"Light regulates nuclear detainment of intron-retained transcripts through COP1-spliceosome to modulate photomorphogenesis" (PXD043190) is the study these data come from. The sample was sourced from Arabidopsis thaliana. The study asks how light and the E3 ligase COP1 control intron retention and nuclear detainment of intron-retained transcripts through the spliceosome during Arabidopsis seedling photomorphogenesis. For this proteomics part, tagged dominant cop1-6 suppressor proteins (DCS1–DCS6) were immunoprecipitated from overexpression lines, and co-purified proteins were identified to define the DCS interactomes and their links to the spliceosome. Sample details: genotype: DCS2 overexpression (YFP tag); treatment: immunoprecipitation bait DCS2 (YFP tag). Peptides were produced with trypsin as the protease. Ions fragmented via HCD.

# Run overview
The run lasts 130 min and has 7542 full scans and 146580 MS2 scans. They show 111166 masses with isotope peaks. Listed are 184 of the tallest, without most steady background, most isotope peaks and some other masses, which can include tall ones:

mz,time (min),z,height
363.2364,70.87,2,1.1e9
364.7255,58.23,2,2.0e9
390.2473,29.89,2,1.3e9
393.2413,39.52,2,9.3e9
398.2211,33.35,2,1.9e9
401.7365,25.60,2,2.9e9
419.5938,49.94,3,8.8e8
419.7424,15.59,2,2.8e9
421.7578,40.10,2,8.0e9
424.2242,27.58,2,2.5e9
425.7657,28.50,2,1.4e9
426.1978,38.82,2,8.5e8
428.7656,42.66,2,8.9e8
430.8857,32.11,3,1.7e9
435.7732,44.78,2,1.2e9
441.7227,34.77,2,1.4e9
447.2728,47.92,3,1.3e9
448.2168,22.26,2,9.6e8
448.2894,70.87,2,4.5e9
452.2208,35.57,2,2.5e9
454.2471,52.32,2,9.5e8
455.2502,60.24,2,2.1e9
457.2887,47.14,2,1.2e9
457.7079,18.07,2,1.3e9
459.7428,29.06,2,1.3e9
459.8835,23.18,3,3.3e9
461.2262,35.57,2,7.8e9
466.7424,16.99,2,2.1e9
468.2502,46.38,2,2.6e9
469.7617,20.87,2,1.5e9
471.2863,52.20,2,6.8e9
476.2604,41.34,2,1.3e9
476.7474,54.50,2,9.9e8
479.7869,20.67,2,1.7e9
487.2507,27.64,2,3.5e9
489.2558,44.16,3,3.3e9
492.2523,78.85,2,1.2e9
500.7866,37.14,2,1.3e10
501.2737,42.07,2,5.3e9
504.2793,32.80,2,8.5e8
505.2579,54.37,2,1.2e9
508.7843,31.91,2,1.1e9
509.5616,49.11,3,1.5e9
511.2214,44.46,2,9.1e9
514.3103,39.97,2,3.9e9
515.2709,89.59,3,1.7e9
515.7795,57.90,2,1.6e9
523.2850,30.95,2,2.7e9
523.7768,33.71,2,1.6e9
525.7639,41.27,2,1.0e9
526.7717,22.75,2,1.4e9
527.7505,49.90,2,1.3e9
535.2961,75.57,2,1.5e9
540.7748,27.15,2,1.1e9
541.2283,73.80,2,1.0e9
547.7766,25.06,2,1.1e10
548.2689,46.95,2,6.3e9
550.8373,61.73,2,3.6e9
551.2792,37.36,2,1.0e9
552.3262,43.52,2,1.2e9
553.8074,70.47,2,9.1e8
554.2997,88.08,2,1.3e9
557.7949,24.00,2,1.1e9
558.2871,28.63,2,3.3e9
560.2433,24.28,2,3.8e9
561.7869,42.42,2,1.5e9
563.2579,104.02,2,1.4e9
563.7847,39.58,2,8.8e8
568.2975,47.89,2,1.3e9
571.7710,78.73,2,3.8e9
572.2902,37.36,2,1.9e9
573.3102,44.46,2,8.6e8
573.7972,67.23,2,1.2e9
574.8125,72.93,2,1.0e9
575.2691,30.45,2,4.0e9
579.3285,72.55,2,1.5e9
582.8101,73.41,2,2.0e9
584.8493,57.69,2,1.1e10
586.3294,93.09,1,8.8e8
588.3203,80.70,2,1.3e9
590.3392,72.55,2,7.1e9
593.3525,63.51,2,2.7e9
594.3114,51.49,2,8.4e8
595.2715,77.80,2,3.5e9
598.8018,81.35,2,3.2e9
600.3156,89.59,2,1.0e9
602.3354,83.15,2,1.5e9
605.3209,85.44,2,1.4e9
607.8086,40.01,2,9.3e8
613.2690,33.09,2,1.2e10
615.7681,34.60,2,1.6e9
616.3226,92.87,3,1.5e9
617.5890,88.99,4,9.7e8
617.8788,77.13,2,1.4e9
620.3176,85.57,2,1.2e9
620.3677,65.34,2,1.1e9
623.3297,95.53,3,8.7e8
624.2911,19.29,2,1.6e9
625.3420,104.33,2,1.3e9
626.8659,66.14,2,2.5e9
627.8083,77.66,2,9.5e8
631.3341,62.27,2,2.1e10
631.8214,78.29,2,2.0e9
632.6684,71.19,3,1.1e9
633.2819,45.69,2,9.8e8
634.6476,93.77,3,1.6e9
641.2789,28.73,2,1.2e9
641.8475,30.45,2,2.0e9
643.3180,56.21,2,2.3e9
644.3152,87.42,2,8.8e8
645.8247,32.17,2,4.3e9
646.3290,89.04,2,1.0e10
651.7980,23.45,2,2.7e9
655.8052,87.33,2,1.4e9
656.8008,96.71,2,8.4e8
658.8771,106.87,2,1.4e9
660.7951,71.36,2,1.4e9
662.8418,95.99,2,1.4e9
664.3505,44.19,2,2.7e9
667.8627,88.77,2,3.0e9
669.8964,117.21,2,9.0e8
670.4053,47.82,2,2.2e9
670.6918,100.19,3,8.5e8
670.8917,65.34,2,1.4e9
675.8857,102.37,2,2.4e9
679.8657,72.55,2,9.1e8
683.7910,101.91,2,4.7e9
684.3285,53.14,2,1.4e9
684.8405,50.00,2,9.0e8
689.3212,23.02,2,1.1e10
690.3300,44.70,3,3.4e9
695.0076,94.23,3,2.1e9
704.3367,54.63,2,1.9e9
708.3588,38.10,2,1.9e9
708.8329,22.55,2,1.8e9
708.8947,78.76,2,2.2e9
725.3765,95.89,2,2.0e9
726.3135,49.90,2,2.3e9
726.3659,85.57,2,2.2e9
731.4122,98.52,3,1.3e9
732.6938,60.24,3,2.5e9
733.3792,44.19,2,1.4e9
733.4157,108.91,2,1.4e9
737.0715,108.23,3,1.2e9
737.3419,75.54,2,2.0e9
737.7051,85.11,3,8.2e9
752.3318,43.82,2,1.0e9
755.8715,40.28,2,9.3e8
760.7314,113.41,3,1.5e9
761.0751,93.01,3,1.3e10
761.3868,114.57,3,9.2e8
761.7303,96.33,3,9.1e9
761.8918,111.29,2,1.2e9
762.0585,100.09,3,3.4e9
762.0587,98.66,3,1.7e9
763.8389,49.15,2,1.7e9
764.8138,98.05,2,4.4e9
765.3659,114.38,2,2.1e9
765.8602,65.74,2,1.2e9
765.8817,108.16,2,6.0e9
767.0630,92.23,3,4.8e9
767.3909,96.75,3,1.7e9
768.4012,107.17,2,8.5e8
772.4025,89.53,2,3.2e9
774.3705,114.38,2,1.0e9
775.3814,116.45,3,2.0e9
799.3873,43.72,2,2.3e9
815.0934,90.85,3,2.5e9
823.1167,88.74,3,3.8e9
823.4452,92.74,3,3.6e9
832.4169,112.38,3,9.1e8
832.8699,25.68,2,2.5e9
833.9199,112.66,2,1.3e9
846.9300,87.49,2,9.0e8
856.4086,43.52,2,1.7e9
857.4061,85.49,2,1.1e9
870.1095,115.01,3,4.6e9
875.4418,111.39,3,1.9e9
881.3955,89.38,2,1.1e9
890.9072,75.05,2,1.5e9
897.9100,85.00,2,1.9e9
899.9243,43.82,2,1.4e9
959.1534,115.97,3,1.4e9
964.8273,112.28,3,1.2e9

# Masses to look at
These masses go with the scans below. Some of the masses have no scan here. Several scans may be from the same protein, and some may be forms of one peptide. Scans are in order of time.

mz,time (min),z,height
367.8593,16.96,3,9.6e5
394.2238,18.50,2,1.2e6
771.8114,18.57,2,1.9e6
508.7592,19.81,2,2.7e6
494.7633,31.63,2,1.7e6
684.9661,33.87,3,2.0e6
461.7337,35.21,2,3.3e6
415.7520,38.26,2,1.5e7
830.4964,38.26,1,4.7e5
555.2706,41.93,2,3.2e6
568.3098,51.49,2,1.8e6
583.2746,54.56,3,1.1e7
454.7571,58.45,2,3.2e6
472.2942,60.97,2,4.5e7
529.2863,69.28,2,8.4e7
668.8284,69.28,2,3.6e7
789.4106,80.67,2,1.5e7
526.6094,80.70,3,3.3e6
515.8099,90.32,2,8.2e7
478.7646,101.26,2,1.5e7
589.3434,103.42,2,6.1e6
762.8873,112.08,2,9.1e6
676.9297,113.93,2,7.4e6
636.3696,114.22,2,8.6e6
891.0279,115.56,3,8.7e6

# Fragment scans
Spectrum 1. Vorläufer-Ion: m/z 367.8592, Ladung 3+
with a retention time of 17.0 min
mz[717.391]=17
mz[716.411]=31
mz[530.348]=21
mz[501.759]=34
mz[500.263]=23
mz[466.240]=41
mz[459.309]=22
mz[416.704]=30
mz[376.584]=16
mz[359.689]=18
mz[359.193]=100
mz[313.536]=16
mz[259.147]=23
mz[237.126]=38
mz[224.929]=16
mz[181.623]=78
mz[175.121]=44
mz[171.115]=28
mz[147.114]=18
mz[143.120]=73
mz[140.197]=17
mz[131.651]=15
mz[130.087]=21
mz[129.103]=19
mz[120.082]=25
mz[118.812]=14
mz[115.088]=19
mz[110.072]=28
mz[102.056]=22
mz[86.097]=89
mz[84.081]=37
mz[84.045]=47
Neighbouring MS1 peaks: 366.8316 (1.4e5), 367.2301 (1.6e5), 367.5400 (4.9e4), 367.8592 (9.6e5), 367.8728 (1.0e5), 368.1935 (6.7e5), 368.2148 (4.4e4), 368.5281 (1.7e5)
Putative IDs:
1) VATSNRNPDK, 90%
2) VAVDAEEGRR, 5%
Assignments (best match): {"immonium K-NH3": 84.081, "y1-H2O": 129.103, "y1-NH3": 130.087, "a2": 143.120, "y1": 147.114, "b2": 171.115, "y4(2+)": 237.126, "b4": 359.193, "y8(2+)": 466.240, "y9(2+)": 501.759}

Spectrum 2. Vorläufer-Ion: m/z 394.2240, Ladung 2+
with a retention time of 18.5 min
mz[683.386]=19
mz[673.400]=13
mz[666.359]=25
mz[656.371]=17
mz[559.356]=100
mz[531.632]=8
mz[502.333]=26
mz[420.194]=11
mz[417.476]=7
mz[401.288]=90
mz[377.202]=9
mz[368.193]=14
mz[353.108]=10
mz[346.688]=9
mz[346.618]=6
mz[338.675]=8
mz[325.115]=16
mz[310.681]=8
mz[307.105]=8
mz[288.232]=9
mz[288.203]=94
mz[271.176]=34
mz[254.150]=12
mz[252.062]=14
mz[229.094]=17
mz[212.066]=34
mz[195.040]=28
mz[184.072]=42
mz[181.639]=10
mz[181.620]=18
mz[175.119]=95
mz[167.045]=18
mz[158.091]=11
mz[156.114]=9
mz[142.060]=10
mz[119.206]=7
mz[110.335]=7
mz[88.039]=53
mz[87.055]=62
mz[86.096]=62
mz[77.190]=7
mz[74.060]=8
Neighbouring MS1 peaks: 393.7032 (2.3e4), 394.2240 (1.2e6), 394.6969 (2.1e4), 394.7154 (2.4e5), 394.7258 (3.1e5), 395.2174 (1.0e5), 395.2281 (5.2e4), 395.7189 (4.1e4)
Putative IDs:
1) NNGTIIR, 99%
Assignments: {"immonium T": 74.060, "immonium L/I": 86.096, "a1": 87.055, "y1-NH3": 158.091, "y1": 175.119, "b2-NH3": 212.066, "b2": 229.094, "y2-NH3": 271.176, "y2": 288.203, "y3": 401.288, "y4": 502.333, "y5": 559.356, "y6-NH3": 656.371, "y6": 673.400}

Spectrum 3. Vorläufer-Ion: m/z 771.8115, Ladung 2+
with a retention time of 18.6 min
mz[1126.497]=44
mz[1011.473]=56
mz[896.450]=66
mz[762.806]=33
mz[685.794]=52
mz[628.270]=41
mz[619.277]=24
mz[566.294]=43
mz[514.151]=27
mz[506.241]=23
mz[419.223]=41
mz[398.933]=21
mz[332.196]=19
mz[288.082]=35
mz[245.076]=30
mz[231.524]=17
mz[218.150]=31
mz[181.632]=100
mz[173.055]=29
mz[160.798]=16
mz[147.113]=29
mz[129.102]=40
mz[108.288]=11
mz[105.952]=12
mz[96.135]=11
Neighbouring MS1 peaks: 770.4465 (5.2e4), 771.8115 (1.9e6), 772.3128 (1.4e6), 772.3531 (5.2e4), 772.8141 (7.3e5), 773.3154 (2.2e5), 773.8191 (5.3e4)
Putative IDs:
1) GDDEDDSDKFSNAK, 99%
Assignments: {"y1-H2O": 129.102, "y1": 147.113, "b2": 173.055, "y2": 218.150, "internal-DE": 245.076, "b3": 288.082, "y3": 332.196, "y4": 419.223, "y9(2+)": 506.241, "b5-H2O": 514.151, "y5": 566.294, "y11-H2O(2+)": 619.277, "y11(2+)": 628.270, "y12(2+)": 685.794, "precursor-H2O(2+)": 762.806, "y8": 896.450, "y9": 1011.473, "y10": 1126.497}

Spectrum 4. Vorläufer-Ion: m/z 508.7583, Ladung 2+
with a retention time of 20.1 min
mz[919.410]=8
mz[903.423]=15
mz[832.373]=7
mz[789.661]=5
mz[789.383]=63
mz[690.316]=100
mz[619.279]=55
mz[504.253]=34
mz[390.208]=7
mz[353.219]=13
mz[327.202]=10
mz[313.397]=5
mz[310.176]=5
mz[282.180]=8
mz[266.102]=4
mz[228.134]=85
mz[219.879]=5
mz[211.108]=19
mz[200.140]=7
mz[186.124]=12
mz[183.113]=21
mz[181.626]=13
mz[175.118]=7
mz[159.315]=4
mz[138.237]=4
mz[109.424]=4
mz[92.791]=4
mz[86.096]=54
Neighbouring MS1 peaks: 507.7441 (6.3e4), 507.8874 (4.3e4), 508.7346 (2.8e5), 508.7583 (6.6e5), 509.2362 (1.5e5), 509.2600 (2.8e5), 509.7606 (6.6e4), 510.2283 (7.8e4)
Putative IDs:
1) LNVADNSGAR, 99%
Assignments: {"immonium L/I": 86.096, "y1": 175.118, "a2": 200.140, "b2-NH3": 211.108, "b2": 228.134, "b3-NH3": 310.176, "b3": 327.202, "y4": 390.208, "y5": 504.253, "y6": 619.279, "y7": 690.316, "y8": 789.383, "y9": 903.423}

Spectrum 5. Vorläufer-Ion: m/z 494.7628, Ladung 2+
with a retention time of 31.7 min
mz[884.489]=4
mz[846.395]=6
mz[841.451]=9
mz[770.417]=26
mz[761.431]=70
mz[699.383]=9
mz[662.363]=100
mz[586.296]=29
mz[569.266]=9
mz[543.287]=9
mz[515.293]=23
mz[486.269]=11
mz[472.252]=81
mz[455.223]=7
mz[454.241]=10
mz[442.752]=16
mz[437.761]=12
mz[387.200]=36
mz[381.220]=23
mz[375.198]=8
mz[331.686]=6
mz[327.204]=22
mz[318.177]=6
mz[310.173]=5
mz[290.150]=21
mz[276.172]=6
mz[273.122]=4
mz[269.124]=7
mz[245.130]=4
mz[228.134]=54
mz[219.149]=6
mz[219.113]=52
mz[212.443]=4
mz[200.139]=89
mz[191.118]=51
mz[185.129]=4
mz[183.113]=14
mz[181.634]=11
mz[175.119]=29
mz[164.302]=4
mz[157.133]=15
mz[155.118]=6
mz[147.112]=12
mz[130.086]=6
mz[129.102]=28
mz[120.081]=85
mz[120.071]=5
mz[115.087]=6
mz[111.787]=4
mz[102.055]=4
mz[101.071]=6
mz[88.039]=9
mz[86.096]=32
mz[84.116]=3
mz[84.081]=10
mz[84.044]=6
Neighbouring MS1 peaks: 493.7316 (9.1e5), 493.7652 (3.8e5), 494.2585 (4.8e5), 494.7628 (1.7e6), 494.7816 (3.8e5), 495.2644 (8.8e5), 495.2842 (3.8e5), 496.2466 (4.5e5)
Putative IDs:
1) FAAINPGNGK, 99%
Assignments: {"immonium K-NH3": 84.081, "immonium L/I": 86.096, "immonium F": 120.081, "y1-H2O": 129.102, "y1-NH3": 130.086, "y1": 147.112, "a2": 191.118, "b2": 219.113, "internal-NPG": 269.124, "b3": 290.150, "y3": 318.177, "y4": 375.198, "y5-NH3": 455.223, "y5": 472.252, "y6-NH3": 569.266, "y6": 586.296, "y7": 699.383, "y8": 770.417, "y9": 841.451}

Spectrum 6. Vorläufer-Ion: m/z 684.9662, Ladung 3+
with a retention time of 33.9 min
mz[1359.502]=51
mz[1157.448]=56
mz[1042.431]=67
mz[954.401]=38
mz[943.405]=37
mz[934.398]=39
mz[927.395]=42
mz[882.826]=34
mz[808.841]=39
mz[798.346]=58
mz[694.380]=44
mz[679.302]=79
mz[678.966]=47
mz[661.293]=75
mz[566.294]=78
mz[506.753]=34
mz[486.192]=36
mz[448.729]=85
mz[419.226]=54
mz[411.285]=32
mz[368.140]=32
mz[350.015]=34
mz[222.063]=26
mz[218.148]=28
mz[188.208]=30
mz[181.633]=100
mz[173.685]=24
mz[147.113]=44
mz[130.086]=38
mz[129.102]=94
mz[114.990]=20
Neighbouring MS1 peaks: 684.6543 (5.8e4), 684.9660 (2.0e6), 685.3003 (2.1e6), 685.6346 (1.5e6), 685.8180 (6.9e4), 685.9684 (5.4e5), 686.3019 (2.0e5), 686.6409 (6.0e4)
Compared with scan 3, the neutral mass is about 510.27 Da heavier. The peaks in common include scan 3's y1, y2, y4 and y5. Shifted by that mass: scan 3's b3 to 798.346 (b7 here).
Putative IDs:
1) APWRGDDEDDSDKFSNAK, 99%
Assignments: {"y1-H2O": 129.102, "y1-NH3": 130.086, "y1": 147.113, "y2": 218.148, "y4": 419.226, "y8(2+)": 448.729, "y5": 566.294, "y17(3+)": 661.293, "precursor-H2O(3+)": 678.966, "precursor-NH3(3+)": 679.302, "y6": 694.380, "b7": 798.346, "b14-H2O(2+)": 808.841, "b8": 927.395, "y16-NH3(2+)": 934.398, "b9": 1042.431, "b10": 1157.448, "b12": 1359.502}

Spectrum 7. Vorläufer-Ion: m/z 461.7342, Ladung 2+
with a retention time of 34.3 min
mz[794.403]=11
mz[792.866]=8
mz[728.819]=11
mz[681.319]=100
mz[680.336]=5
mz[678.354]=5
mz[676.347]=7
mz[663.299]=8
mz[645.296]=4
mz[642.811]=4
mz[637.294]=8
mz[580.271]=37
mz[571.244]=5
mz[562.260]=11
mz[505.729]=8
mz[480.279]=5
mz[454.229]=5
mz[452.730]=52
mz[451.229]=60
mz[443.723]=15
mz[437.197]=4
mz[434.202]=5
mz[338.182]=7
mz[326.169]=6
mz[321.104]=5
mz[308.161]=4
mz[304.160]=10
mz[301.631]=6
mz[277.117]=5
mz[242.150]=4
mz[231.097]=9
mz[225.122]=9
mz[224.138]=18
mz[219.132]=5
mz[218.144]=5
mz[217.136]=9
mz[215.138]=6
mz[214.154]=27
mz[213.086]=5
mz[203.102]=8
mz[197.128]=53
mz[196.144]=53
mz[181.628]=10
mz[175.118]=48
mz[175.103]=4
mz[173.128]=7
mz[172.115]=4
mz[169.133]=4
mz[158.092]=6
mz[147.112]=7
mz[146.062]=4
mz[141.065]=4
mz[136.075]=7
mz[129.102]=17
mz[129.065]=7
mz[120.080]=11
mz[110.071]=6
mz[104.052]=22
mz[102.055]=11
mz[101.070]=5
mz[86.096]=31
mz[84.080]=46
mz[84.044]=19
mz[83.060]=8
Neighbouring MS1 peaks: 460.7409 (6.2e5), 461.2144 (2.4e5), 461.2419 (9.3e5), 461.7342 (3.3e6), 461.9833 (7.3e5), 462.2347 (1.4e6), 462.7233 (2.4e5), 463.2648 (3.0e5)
Putative IDs:
1) QLTEFER, 99%
Assignments: {"immonium E-H2O": 84.044, "immonium L/I": 86.096, "a1": 101.070, "immonium E": 102.055, "immonium F": 120.080, "y1-NH3": 158.092, "y1": 175.118, "internal-LT-H2O": 197.128, "internal-TE-CO": 203.102, "internal-TE-H2O": 213.086, "a2": 214.154, "internal-LT": 215.138, "b2-H2O": 224.138, "b2-NH3": 225.122, "internal-TE": 231.097, "b2": 242.150, "internal-EF": 277.117, "y2": 304.160, "b3-NH3": 326.169, "y3-NH3": 434.202, "y3": 451.229, "precursor-H2O(2+)": 452.730, "b4-H2O": 454.229, "y4-H2O": 562.260, "y4": 580.271, "y5": 681.319, "y6": 794.403}

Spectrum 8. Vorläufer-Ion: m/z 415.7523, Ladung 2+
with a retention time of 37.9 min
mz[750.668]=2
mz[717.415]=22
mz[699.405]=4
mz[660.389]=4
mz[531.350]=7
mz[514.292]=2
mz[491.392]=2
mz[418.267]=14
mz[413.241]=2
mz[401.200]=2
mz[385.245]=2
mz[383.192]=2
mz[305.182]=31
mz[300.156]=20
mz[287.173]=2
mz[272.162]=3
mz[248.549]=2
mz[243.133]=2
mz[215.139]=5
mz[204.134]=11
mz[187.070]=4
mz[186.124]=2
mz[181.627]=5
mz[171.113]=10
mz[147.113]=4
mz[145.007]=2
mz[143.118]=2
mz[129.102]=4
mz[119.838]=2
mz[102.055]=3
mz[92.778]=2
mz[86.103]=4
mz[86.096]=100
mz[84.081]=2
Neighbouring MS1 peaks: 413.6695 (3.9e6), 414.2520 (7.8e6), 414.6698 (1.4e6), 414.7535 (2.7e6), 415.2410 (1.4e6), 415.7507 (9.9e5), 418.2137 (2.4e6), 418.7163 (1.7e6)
Putative IDs:
1) IGEIITGK, 99%
Assignments: {"immonium K-NH3": 84.081, "immonium L/I": 86.096, "immonium E": 102.055, "y1-H2O": 129.102, "a2": 143.118, "y1": 147.113, "b2": 171.113, "y2-H2O": 186.124, "internal-GE": 187.070, "y2": 204.134, "internal-IT": 215.139, "internal-EI": 243.133, "a3": 272.162, "y3-H2O": 287.173, "b3": 300.156, "y3": 305.182, "a4": 385.245, "b4": 413.241, "y4": 418.267, "y5": 531.350, "y6": 660.389, "y7-H2O": 699.405, "y7": 717.415}

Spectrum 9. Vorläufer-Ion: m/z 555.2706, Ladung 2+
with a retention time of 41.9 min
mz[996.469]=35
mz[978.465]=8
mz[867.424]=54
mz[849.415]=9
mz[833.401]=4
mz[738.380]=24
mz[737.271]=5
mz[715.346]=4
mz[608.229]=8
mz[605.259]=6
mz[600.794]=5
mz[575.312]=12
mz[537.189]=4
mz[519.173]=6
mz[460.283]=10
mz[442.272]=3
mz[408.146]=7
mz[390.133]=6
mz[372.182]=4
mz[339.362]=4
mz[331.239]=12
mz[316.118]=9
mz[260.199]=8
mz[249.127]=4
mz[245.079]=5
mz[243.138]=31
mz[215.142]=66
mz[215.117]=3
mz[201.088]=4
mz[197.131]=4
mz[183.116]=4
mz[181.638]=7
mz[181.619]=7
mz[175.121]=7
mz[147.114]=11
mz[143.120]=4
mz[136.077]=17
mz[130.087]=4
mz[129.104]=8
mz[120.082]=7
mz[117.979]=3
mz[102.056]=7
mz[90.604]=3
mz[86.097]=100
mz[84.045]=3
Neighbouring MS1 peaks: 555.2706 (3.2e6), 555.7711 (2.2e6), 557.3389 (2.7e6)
Putative IDs:
1) IEEYDEALK, 99%
Assignments: {"immonium E-H2O": 84.045, "immonium L/I": 86.097, "immonium E": 102.056, "y1-H2O": 129.104, "y1-NH3": 130.087, "immonium Y": 136.077, "y1": 147.114, "internal-EA": 201.088, "a2": 215.142, "b2": 243.138, "internal-DE": 245.079, "y2": 260.199, "internal-DEA": 316.118, "y3": 331.239, "b3": 372.182, "internal-EYD-H2O": 390.133, "internal-EYD": 408.146, "y4-H2O": 442.272, "y4": 460.283, "internal-EEYD": 537.189, "y5": 575.312, "y6": 738.380, "y7-H2O": 849.415, "y7": 867.424, "y8-H2O": 978.465, "y8": 996.469}

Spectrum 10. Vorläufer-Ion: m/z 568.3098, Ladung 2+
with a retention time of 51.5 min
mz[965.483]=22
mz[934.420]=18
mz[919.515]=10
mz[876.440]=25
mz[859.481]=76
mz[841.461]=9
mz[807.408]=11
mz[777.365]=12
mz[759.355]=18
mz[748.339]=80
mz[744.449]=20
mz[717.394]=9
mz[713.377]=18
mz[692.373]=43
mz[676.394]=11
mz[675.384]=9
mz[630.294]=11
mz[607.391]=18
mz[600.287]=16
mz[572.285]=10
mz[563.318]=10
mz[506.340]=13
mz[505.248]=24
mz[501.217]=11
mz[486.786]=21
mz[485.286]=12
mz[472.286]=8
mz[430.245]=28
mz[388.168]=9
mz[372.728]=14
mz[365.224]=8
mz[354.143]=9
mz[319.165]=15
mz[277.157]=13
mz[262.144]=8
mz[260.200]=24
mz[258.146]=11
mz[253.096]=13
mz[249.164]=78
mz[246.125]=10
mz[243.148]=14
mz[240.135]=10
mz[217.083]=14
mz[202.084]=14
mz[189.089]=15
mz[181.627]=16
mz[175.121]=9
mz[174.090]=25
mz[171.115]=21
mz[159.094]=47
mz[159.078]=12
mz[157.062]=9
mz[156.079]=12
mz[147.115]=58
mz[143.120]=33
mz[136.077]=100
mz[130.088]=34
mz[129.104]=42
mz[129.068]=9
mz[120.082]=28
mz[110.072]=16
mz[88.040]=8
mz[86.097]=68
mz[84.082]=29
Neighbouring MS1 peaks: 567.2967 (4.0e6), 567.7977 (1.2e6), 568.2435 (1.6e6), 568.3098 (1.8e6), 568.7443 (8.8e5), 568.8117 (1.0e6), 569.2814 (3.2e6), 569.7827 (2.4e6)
Putative IDs:
1) YIDHTFVLK, 99%
Assignments: {"immonium K-NH3": 84.082, "immonium L/I": 86.097, "immonium D": 88.040, "immonium H": 110.072, "immonium F": 120.082, "y1-H2O": 129.104, "y1-NH3": 130.088, "immonium Y": 136.077, "y1": 147.115, "a2": 249.164, "internal-DH": 253.096, "y2": 260.200, "b2": 277.157, "internal-DHT": 354.143, "y6(2+)": 372.728, "y7(2+)": 430.245, "y8(2+)": 486.786, "internal-DHTF": 501.217, "y4": 506.340, "y5": 607.391, "b5": 630.294, "y6": 744.449, "b6-H2O": 759.355, "b6": 777.365, "y7-H2O": 841.461, "y7": 859.481, "b7": 876.440}
Further peaks fit a co-eluting peptide: NSWGADWGDK, charge 2, m/z 568.24; its peaks: b2 202.084, y2 262.144, y3 319.165, b3 388.168, y4 505.248, y7 748.339, y8 934.420

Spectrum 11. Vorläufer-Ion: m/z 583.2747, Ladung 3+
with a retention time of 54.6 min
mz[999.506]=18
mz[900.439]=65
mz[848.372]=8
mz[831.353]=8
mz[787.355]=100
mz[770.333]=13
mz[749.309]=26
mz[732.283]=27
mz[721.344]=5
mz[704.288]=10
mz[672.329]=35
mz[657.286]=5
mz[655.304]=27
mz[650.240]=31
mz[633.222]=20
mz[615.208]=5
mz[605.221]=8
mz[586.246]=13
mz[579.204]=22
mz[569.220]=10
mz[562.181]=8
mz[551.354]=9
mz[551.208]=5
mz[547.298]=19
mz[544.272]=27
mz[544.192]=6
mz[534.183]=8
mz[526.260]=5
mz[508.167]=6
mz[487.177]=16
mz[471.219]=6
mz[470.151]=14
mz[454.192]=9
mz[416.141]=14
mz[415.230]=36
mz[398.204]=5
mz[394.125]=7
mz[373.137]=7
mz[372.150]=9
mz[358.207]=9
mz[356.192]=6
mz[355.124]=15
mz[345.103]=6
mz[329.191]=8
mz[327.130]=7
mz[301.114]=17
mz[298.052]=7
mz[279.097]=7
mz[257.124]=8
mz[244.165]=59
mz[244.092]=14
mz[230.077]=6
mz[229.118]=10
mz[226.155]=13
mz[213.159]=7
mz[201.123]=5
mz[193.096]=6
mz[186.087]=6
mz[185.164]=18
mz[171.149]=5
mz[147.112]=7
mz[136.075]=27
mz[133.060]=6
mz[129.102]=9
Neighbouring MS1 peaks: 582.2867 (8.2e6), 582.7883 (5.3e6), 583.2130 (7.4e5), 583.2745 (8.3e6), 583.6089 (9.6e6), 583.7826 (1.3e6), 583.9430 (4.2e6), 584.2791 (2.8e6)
Putative IDs:
1) YDDNAAVVIDQEGNPK, 99%
Assignments: {"y1-H2O": 129.102, "immonium Y": 136.075, "y1": 147.112, "internal-VI-CO": 185.164, "internal-NA": 186.087, "internal-ID-CO": 201.123, "internal-VI": 213.159, "y2-H2O": 226.155, "internal-ID": 229.118, "internal-DN": 230.077, "internal-DQ": 244.092, "y2": 244.165, "internal-NAA": 257.124, "b2": 279.097, "internal-DNA": 301.114, "internal-DDN": 345.103, "internal-DQE-H2O": 355.124, "internal-NAAV": 356.192, "y3": 358.207, "internal-DNAA": 372.150, "internal-DQE": 373.137, "b3": 394.125, "y4-NH3": 398.204, "y4": 415.230, "internal-DDNA": 416.141, "b4": 508.167, "y5-H2O": 526.260, "y5": 544.272, "a5": 551.208, "b5-NH3": 562.181, "b5": 579.204, "b6": 650.240, "y6-NH3": 655.304, "y6": 672.329, "b7-NH3": 732.283, "b7": 749.309, "y7-NH3": 770.333, "y7": 787.355, "b8-NH3": 831.353, "b8": 848.372, "y8": 900.439, "y9": 999.506}

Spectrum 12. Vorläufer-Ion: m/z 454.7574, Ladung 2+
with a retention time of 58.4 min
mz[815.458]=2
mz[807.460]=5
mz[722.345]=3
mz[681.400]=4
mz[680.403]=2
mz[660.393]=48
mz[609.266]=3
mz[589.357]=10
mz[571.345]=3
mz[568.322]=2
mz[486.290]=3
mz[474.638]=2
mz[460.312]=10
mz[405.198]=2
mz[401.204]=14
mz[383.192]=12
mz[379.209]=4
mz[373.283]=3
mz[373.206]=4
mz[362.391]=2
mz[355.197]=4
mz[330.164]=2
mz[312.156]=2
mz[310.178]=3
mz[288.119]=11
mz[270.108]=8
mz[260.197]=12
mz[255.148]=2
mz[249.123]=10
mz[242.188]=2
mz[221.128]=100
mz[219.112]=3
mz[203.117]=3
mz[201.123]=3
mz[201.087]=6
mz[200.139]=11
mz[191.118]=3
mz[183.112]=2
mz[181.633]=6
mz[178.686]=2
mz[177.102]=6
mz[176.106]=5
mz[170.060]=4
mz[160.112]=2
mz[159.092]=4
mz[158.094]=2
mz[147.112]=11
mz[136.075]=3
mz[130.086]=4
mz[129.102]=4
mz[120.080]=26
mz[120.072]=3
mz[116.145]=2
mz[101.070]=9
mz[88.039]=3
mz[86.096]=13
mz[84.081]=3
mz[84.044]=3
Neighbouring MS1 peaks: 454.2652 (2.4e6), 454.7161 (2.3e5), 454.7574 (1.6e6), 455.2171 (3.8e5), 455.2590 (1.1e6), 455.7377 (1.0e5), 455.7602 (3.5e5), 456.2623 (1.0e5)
Putative IDs:
1) TFAESLIK, 99%
Assignments: {"immonium E-H2O": 84.044, "immonium K-NH3": 84.081, "immonium L/I": 86.096, "immonium F": 120.080, "y1-H2O": 129.102, "y1-NH3": 130.086, "y1": 147.112, "internal-SL-H2O": 183.112, "internal-FA-CO": 191.118, "internal-AE": 201.087, "internal-SL": 201.123, "internal-FA": 219.112, "a2": 221.128, "y2-H2O": 242.188, "b2": 249.123, "y2": 260.197, "internal-AES-H2O": 270.108, "internal-AES": 288.119, "internal-ESL-H2O": 312.156, "internal-ESL": 330.164, "y3": 373.283, "internal-AESL": 401.204, "y4": 460.312, "y5-H2O": 571.345, "y5": 589.357, "y6": 660.393, "y7": 807.460}

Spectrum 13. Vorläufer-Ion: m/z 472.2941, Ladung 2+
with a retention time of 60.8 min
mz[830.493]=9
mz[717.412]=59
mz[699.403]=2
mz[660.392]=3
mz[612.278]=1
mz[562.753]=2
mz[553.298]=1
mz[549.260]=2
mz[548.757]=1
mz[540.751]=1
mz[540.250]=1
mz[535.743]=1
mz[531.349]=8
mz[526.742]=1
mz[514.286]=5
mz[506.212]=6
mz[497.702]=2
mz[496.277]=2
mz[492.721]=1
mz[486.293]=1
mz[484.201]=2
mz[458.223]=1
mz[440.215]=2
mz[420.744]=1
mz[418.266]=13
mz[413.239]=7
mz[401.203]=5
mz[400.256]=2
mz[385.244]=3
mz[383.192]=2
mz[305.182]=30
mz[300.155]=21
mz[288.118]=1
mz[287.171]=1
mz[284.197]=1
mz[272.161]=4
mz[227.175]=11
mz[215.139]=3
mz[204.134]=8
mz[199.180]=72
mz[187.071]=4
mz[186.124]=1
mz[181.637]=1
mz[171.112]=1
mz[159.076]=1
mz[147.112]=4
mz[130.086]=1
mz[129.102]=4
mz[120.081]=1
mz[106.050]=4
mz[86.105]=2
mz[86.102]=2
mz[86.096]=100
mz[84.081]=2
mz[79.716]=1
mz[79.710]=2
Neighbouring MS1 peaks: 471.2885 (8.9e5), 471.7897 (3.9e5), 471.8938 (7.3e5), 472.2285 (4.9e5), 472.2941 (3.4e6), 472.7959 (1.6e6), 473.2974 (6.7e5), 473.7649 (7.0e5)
Compared with scan 8, the neutral mass is about 113.08 Da heavier. Recurring here: that scan's y1, y2, y3, y4, y5, y6 and y7. Shifted by that mass: scan 8's b2 to 284.197 (b3 here), b3 to 413.239 (b4 here).
Putative IDs:
1) LIGEIITGK, 99%
Assignments: {"immonium K-NH3": 84.081, "immonium L/I": 86.096, "y1-H2O": 129.102, "y1-NH3": 130.086, "y1": 147.112, "internal-TG": 159.076, "internal-IG": 171.112, "y2-H2O": 186.124, "internal-GE": 187.071, "a2": 199.180, "y2": 204.134, "internal-IT": 215.139, "b2": 227.175, "internal-ITG": 272.161, "b3": 284.197, "y3-H2O": 287.171, "internal-IGE": 300.155, "y3": 305.182, "a4": 385.244, "y4-H2O": 400.256, "b4": 413.239, "y4": 418.266, "y5": 531.349, "y6": 660.392, "y7-H2O": 699.403, "y7": 717.412, "y8": 830.493}

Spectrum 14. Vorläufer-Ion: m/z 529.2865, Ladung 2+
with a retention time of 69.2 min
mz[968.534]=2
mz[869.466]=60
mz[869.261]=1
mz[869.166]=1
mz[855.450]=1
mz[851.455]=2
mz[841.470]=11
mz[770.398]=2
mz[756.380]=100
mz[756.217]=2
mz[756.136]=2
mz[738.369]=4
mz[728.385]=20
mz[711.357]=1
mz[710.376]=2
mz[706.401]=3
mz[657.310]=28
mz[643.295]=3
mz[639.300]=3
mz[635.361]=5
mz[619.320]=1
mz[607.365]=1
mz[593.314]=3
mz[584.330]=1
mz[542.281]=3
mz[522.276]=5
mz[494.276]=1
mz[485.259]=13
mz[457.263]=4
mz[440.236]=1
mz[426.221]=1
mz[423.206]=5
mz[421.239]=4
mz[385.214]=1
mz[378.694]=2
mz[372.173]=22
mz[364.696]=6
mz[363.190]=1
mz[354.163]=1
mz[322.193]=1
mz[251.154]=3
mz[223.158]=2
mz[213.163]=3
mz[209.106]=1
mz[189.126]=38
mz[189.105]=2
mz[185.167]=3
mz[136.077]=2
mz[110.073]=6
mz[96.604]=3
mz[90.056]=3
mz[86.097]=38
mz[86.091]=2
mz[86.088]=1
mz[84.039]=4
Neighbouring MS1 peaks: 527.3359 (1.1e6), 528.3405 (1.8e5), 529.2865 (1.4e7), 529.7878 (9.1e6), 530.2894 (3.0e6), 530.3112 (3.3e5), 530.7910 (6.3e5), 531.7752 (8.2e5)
Putative IDs:
1) YAHIGDVIVA, 99%
Assignments: {"immonium L/I": 86.097, "y1": 90.056, "immonium H": 110.073, "immonium Y": 136.077, "internal-VI-CO": 185.167, "y2": 189.126, "internal-AH": 209.106, "internal-VI": 213.163, "internal-HI-CO": 223.158, "internal-HI": 251.154, "internal-AHI": 322.193, "b3-H2O": 354.163, "b3": 372.173, "b7(2+)": 378.694, "internal-IGDV": 385.214, "internal-HIGD": 423.206, "a4": 457.263, "b4": 485.259, "b5": 542.281, "b6-H2O": 639.300, "b6": 657.310, "a7": 728.385, "b7-H2O": 738.369, "b7": 756.380, "a8": 841.470, "b8-H2O": 851.455, "b8": 869.466, "b9": 968.534}

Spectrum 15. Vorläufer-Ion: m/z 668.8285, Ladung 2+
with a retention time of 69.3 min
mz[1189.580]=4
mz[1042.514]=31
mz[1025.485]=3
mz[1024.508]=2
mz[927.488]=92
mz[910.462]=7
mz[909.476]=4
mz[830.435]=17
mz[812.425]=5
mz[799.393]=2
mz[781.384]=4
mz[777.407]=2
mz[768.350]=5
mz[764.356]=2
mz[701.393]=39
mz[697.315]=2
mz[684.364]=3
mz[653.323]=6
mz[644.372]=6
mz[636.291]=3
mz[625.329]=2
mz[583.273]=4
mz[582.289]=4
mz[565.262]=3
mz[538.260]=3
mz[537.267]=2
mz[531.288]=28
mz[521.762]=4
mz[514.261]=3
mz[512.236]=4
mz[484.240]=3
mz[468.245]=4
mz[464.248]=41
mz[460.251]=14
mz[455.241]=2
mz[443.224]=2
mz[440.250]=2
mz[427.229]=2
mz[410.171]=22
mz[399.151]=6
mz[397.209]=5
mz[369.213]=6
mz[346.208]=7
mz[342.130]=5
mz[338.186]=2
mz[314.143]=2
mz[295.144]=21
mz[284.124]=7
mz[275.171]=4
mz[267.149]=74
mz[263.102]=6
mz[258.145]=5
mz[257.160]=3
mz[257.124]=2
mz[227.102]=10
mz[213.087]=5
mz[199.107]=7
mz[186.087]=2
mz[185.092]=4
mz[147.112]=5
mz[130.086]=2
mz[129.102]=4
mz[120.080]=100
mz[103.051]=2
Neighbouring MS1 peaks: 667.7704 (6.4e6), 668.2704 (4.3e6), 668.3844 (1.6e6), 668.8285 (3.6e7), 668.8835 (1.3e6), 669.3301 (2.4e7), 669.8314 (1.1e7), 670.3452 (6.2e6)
Putative IDs:
1) FFDPEGIANAQK, 99%
Assignments: {"immonium F": 120.080, "y1-H2O": 129.102, "y1-NH3": 130.086, "y1": 147.112, "internal-DP-CO": 185.092, "internal-AN": 186.087, "internal-PE-CO": 199.107, "internal-DP": 213.087, "internal-PE": 227.102, "internal-ANA": 257.124, "y2-H2O": 257.160, "y2-NH3": 258.145, "internal-FD": 263.102, "a2": 267.149, "y2": 275.171, "internal-PEG": 284.124, "b2": 295.144, "internal-NAQ": 314.143, "internal-DPE": 342.130, "y3": 346.208, "internal-PEGI": 397.209, "internal-DPEG": 399.151, "b3": 410.171, "y4-NH3": 443.224, "y9-H2O(2+)": 455.241, "y4": 460.251, "y9(2+)": 464.248, "internal-PEGIA": 468.245, "y5-NH3": 514.261, "y10(2+)": 521.762, "y5": 531.288, "internal-PEGIAN": 582.289, "y6": 644.372, "y7-NH3": 684.364, "y7": 701.393, "y8-H2O": 812.425, "y8": 830.435, "y9-H2O": 909.476, "y9-NH3": 910.462, "y9": 927.488, "y10-H2O": 1024.508, "y10-NH3": 1025.485, "y10": 1042.514, "y11": 1189.580}

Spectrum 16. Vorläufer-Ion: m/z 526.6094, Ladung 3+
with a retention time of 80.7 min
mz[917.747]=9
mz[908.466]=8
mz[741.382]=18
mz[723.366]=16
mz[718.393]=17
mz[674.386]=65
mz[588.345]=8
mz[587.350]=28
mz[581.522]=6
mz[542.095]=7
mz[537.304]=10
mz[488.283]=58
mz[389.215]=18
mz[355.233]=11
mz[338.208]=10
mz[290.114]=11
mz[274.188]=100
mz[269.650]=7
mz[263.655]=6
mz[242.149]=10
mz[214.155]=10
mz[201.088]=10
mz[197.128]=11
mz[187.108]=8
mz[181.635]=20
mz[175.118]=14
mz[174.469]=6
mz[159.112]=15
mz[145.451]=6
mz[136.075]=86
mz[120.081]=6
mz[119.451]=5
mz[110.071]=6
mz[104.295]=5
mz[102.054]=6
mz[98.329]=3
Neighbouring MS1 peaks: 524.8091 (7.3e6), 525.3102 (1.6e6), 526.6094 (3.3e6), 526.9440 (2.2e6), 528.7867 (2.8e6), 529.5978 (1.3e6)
Putative IDs:
1) QLIAEEGYSVVDVR, 99%
Assignments: {"immonium E": 102.054, "immonium Y": 136.075, "internal-SV-CO": 159.112, "y1": 175.118, "internal-SV": 187.108, "internal-AE": 201.088, "a2": 214.155, "b2": 242.149, "y2": 274.188, "b3-NH3": 338.208, "b3": 355.233, "y3": 389.215, "y4": 488.283, "b5-H2O": 537.304, "y5": 587.350, "y6": 674.386, "b7-H2O": 723.366, "b7": 741.382}

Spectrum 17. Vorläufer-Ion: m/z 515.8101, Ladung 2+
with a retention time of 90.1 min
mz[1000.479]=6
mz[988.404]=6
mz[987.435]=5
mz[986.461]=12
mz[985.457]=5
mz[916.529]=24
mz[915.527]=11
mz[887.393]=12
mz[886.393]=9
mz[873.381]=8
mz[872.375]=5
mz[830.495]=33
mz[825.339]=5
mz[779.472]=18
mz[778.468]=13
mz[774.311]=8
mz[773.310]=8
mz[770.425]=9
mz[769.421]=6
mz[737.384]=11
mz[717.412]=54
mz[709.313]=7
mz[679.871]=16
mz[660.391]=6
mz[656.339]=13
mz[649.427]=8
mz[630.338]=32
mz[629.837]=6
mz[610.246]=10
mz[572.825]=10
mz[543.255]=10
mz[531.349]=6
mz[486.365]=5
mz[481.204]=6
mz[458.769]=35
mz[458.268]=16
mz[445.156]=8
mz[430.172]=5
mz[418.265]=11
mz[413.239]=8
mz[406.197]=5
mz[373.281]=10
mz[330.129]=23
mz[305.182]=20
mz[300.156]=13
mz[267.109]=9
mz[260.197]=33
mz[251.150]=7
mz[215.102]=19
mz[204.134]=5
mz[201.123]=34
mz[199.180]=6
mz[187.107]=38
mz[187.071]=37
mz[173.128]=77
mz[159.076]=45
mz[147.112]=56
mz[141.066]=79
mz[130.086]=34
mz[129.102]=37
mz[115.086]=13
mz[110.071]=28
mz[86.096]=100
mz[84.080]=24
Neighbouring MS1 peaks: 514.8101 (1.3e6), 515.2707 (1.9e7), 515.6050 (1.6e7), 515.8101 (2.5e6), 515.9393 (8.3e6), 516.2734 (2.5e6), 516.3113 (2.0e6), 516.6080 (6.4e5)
Against scan 13, the neutral mass is about 87.03 Da heavier. Recurring here: that scan's y1, y2, y3, y4, y5, y6, y7 and y8.
Putative IDs:
1) SLIGEIITGK, 99%
Assignments: {"immonium K-NH3": 84.080, "immonium L/I": 86.096, "y1-H2O": 129.102, "y1-NH3": 130.086, "y1": 147.112, "a2": 173.128, "y2-NH3": 187.107, "b2": 201.123, "y2": 204.134, "internal-IGE": 300.156, "y3": 305.182, "internal-LIGE": 413.239, "y4": 418.265, "y5": 531.349, "y6": 660.391, "y7": 717.412, "y8": 830.495}

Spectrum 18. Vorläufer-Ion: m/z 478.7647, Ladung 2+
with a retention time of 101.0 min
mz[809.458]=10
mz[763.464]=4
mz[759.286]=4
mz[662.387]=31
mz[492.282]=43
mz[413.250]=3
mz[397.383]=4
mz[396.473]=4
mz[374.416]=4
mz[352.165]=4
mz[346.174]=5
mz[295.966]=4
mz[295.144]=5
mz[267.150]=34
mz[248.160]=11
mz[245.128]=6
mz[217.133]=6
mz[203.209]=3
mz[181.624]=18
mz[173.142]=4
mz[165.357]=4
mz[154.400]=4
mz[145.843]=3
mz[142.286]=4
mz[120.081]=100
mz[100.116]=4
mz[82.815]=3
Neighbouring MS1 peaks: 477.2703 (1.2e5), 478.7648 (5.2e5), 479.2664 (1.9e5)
Putative IDs:
1) FFGLPFTK, 98%
Assignments: {"immonium F": 120.081, "internal-PF-CO": 217.133, "internal-PF": 245.128, "y2": 248.160, "a2": 267.150, "b2": 295.144, "internal-PFT": 346.174, "b3": 352.165, "y4": 492.282, "y6": 662.387, "y7": 809.458}

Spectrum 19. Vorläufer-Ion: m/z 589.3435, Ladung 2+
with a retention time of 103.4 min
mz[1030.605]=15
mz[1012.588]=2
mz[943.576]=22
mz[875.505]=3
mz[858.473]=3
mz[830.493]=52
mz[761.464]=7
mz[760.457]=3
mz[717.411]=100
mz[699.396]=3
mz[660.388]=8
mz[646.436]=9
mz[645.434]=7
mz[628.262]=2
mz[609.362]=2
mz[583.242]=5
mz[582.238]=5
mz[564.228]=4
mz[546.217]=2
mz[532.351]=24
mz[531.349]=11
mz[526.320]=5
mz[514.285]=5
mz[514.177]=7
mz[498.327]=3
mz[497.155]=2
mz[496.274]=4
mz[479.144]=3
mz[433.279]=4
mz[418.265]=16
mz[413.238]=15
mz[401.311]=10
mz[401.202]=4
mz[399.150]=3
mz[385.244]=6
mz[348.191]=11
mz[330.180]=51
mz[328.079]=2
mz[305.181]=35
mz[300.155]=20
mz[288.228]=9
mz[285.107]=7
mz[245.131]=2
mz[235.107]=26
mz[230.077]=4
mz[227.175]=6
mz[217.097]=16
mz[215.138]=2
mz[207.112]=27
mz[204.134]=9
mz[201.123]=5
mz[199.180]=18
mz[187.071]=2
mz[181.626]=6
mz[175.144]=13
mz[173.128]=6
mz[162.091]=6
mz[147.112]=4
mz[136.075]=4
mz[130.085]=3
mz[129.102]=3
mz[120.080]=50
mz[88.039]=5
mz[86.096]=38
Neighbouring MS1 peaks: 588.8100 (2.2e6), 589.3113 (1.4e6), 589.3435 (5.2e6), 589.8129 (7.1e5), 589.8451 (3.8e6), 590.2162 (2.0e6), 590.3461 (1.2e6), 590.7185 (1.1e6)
Against scan 17, this peptide measures about 147.07 Da heavier. The peaks in common include scan 17's y1, y2, y3, y4, y5, y6, y7 and y8. Moved by the same mass: scan 17's b2 to 348.191 (b3 here).
Putative IDs:
1) FSLIGEIITGK, 99%
Assignments: {"immonium L/I": 86.096, "immonium F": 120.080, "y1-H2O": 129.102, "y1-NH3": 130.085, "y1": 147.112, "internal-SL-CO": 173.128, "internal-GE": 187.071, "internal-LI-CO": 199.180, "internal-SL": 201.123, "y2": 204.134, "a2": 207.112, "internal-IT": 215.138, "b2-H2O": 217.097, "internal-LI": 227.175, "b2": 235.107, "internal-IGE": 300.155, "y3": 305.181, "b3-H2O": 330.180, "b3": 348.191, "internal-IITG": 385.244, "internal-LIGE": 413.238, "y4": 418.265, "y5": 531.349, "y6": 660.388, "y7-H2O": 699.396, "y7": 717.411, "y8": 830.493, "y9": 943.576, "y10": 1030.605}

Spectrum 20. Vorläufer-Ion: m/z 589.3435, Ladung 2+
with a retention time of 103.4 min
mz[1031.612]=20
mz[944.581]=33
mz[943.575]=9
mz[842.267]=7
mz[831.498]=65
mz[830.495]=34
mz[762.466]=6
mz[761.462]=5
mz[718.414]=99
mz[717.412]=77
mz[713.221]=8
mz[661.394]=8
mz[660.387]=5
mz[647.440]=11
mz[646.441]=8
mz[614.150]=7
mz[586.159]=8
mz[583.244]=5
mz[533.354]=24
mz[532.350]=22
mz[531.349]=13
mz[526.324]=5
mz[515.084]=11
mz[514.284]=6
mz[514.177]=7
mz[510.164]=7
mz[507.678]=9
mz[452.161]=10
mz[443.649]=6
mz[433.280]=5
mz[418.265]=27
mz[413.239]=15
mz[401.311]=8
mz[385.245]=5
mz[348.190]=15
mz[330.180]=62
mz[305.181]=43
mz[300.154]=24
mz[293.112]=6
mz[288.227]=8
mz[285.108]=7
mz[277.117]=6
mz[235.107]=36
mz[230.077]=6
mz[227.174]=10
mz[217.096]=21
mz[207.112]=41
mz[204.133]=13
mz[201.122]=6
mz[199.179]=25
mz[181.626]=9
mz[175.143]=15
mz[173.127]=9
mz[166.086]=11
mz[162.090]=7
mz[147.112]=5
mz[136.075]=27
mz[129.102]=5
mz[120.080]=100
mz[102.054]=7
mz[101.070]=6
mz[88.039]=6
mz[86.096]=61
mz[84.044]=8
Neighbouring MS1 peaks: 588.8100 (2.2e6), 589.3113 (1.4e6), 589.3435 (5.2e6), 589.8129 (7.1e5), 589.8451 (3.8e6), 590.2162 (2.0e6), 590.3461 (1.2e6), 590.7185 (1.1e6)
The same precursor as scan 19 and at about the same time. Shared peaks include that scan's y2, y3, y4, y5, y6, y7, y8 and y9.
Putative IDs:
1) FSLIGEIITGK, 99%
Assignments: {"immonium E-H2O": 84.044, "immonium L/I": 86.096, "immonium E": 102.054, "immonium F": 120.080, "y1-H2O": 129.102, "y1": 147.112, "internal-SL-CO": 173.127, "internal-LI-CO": 199.179, "internal-SL": 201.122, "y2": 204.133, "a2": 207.112, "b2-H2O": 217.096, "internal-LI": 227.174, "b2": 235.107, "internal-IGE": 300.154, "y3": 305.181, "b3-H2O": 330.180, "b3": 348.190, "internal-IITG": 385.245, "internal-LIGE": 413.239, "y4": 418.265, "y5": 531.349, "y6": 660.387, "y7": 717.412, "y8": 830.495, "y9": 943.575}

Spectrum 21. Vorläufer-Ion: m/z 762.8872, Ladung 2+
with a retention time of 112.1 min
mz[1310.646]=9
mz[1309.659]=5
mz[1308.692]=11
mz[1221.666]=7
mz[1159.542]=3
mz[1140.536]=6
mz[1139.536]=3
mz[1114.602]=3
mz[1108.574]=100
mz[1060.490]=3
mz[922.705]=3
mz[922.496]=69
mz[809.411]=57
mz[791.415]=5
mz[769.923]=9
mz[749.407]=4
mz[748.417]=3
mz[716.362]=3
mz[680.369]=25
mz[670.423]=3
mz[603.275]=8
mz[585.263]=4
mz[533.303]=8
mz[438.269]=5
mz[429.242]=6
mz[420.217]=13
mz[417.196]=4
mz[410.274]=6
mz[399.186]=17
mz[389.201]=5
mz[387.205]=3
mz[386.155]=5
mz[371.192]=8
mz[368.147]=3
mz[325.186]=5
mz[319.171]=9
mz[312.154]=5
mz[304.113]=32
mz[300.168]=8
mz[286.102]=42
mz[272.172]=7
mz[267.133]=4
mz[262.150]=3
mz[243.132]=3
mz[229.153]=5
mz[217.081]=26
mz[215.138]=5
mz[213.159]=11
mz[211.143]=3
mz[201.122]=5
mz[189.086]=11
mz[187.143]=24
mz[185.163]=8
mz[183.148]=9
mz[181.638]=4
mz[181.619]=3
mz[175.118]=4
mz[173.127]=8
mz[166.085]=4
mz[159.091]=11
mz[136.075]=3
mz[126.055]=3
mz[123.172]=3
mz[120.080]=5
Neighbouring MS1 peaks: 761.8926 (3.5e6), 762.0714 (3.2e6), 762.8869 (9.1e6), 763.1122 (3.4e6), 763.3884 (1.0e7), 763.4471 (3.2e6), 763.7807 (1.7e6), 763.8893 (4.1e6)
Putative IDs:
1) SESIWIEFITGSR, 99%
Assignments: {"immonium F": 120.080, "immonium W": 159.091, "internal-SI-CO": 173.127, "y1": 175.118, "internal-IT-CO": 187.143, "a2": 189.086, "internal-SI": 201.122, "internal-IT": 215.138, "b2": 217.081, "internal-IE": 243.132, "y2": 262.150, "internal-IW-CO": 272.172, "b3-H2O": 286.102, "internal-IW": 300.168, "b3": 304.113, "y3": 319.171, "a4": 389.201, "b4-H2O": 399.186, "b4": 417.196, "y4": 420.217, "y5": 533.303, "b5-H2O": 585.263, "b5": 603.275, "y6": 680.369, "b6": 716.362, "y7": 809.411, "y8": 922.496, "y9": 1108.574, "y10": 1221.666, "y11": 1308.692}

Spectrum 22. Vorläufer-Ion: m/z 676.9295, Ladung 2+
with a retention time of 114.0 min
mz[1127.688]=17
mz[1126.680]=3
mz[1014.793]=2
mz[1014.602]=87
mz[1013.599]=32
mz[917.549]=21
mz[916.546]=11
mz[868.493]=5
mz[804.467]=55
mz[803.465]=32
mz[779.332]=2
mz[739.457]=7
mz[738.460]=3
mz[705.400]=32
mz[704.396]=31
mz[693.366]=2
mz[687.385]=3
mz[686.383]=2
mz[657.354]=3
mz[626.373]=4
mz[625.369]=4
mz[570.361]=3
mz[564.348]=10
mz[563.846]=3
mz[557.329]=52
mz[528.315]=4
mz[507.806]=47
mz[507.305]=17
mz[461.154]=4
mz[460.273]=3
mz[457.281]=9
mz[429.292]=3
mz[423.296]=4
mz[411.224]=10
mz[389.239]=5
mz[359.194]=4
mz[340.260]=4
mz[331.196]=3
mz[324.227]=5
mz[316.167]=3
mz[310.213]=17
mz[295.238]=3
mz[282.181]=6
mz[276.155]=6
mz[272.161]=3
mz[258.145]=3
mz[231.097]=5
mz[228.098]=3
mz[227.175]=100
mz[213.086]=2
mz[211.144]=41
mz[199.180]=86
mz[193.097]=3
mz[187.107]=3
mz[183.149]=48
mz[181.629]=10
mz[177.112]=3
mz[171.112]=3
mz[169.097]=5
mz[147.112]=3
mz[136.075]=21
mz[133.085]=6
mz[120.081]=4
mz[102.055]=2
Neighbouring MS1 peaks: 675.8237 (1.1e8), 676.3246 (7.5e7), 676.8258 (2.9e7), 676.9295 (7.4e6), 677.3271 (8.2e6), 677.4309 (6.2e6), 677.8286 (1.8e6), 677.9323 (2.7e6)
Putative IDs:
1) IILPIVFPALEK, 99%
Assignments: {"immonium E": 102.055, "immonium F": 120.081, "y1": 147.112, "internal-PA": 169.097, "internal-LP-CO": 183.149, "a2": 199.180, "internal-LP": 211.144, "b2": 227.175, "y2-H2O": 258.145, "y2": 276.155, "internal-PAL": 282.181, "internal-PIV": 310.213, "internal-FPA": 316.167, "internal-ILP": 324.227, "b3": 340.260, "y3": 389.239, "internal-PALE": 411.224, "internal-LPIV": 423.296, "internal-PIVF": 457.281, "y4": 460.273, "y9(2+)": 507.305, "y5": 557.329, "y10(2+)": 563.846, "internal-PIVFPA": 625.369, "y6-H2O": 686.383, "y6": 704.396, "y7": 803.465, "y8": 916.546, "y9": 1013.599, "y10": 1126.680}

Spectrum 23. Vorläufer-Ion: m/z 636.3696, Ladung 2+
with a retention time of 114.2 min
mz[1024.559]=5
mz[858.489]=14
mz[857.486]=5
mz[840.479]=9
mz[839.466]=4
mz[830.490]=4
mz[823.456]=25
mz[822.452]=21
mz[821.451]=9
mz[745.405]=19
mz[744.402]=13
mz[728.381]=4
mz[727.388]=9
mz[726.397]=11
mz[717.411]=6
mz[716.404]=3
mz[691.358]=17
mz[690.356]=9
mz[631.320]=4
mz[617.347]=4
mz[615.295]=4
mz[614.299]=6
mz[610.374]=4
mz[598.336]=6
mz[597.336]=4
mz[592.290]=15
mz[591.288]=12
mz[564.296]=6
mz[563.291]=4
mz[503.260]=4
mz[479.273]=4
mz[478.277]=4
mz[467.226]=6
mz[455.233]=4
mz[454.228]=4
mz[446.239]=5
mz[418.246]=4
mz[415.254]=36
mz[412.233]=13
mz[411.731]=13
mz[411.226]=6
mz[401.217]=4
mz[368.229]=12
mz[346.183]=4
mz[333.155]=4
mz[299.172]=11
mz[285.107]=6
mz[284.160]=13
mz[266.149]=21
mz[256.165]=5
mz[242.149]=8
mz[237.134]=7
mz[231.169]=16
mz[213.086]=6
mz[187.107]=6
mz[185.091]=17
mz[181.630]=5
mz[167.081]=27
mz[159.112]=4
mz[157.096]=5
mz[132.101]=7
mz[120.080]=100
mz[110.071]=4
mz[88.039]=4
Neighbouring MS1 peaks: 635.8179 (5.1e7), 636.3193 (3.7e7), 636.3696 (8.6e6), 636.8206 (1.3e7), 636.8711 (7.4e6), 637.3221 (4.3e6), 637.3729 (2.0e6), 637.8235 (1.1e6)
Putative IDs: no peptide assigned

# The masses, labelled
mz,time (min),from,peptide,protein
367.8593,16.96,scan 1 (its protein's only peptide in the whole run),VATSNRNPDK,hypothetical protein (A0A178UYG0) (rests on one peptide)
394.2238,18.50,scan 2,NNGTIIR,rpl14
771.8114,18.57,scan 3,GDDEDDSDKFSNAK,hypothetical protein (A0A7G2DZ50)
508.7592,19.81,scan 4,LNVADNSGAR,rpl14
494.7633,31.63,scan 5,FAAINPGNGK,PSBS
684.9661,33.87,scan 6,APWRGDDEDDSDKFSNAK,hypothetical protein (A0A7G2DZ50)
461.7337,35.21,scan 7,QLTEFER,B'DELTA
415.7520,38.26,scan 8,IGEIITGK,PSBS
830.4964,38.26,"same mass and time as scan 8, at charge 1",IGEIITGK,PSBS
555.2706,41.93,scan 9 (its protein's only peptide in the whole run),IEEYDEALK,At3g02650 (rests on one peptide)
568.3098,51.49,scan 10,YIDHTFVLK,B'DELTA
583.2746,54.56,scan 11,YDDNAAVVIDQEGNPK,rpl14
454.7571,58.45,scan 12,TFAESLIK,hypothetical protein (A0A7G2DZ50)
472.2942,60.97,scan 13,LIGEIITGK,PSBS
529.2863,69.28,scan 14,YAHIGDVIVA,rpl14
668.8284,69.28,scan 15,FFDPEGIANAQK,hypothetical protein (A0A7G2DZ50)
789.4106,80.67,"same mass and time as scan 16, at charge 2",QLIAEEGYSVVDVR,STR9
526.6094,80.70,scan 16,QLIAEEGYSVVDVR,STR9
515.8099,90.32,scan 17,SLIGEIITGK,PSBS
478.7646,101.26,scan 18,FFGLPFTK,STR9
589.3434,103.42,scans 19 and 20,FSLIGEIITGK,PSBS
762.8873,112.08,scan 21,SESIWIEFITGSR,ycf4
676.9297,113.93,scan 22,IILPIVFPALEK,B'DELTA
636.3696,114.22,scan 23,unknown,-
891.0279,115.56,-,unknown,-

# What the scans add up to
- Scans 2, 4, 11 and 14: 4 peptides of Large ribosomal subunit protein uL14c (rpl14, P56792). These scans cover residues 8-17, 32-41 and 72-94 of its 122 residues.
- Scans 3, 6, 12 and 15: 4 peptides of hypothetical protein (AT9943_LOCUS2847, A0A7G2DZ50). These scans cover residues 11-28, 113-124 and 306-313 of its 481 residues.
- Scans 5, 8, 13, 17, 19 and 20: 5 peptides of Photosystem II 22 kDa protein, chloroplastic (PSBS, Q9XF91). These scans cover residues 207-217 and 247-256 of its 265 residues.
- Scans 7, 10 and 22: 3 peptides of Serine/threonine protein phosphatase 2A 55 kDa regulatory subunit B' delta isoform (B'DELTA, Q9ZQY6). These scans cover residues 193-201, 351-357 and 400-411 of its 477 residues.
- Scans 16 and 18: 2 peptides of Rhodanese-like domain-containing protein 9, chloroplastic (STR9, O48529). These scans cover residues 59-72 and 115-122 of its 234 residues.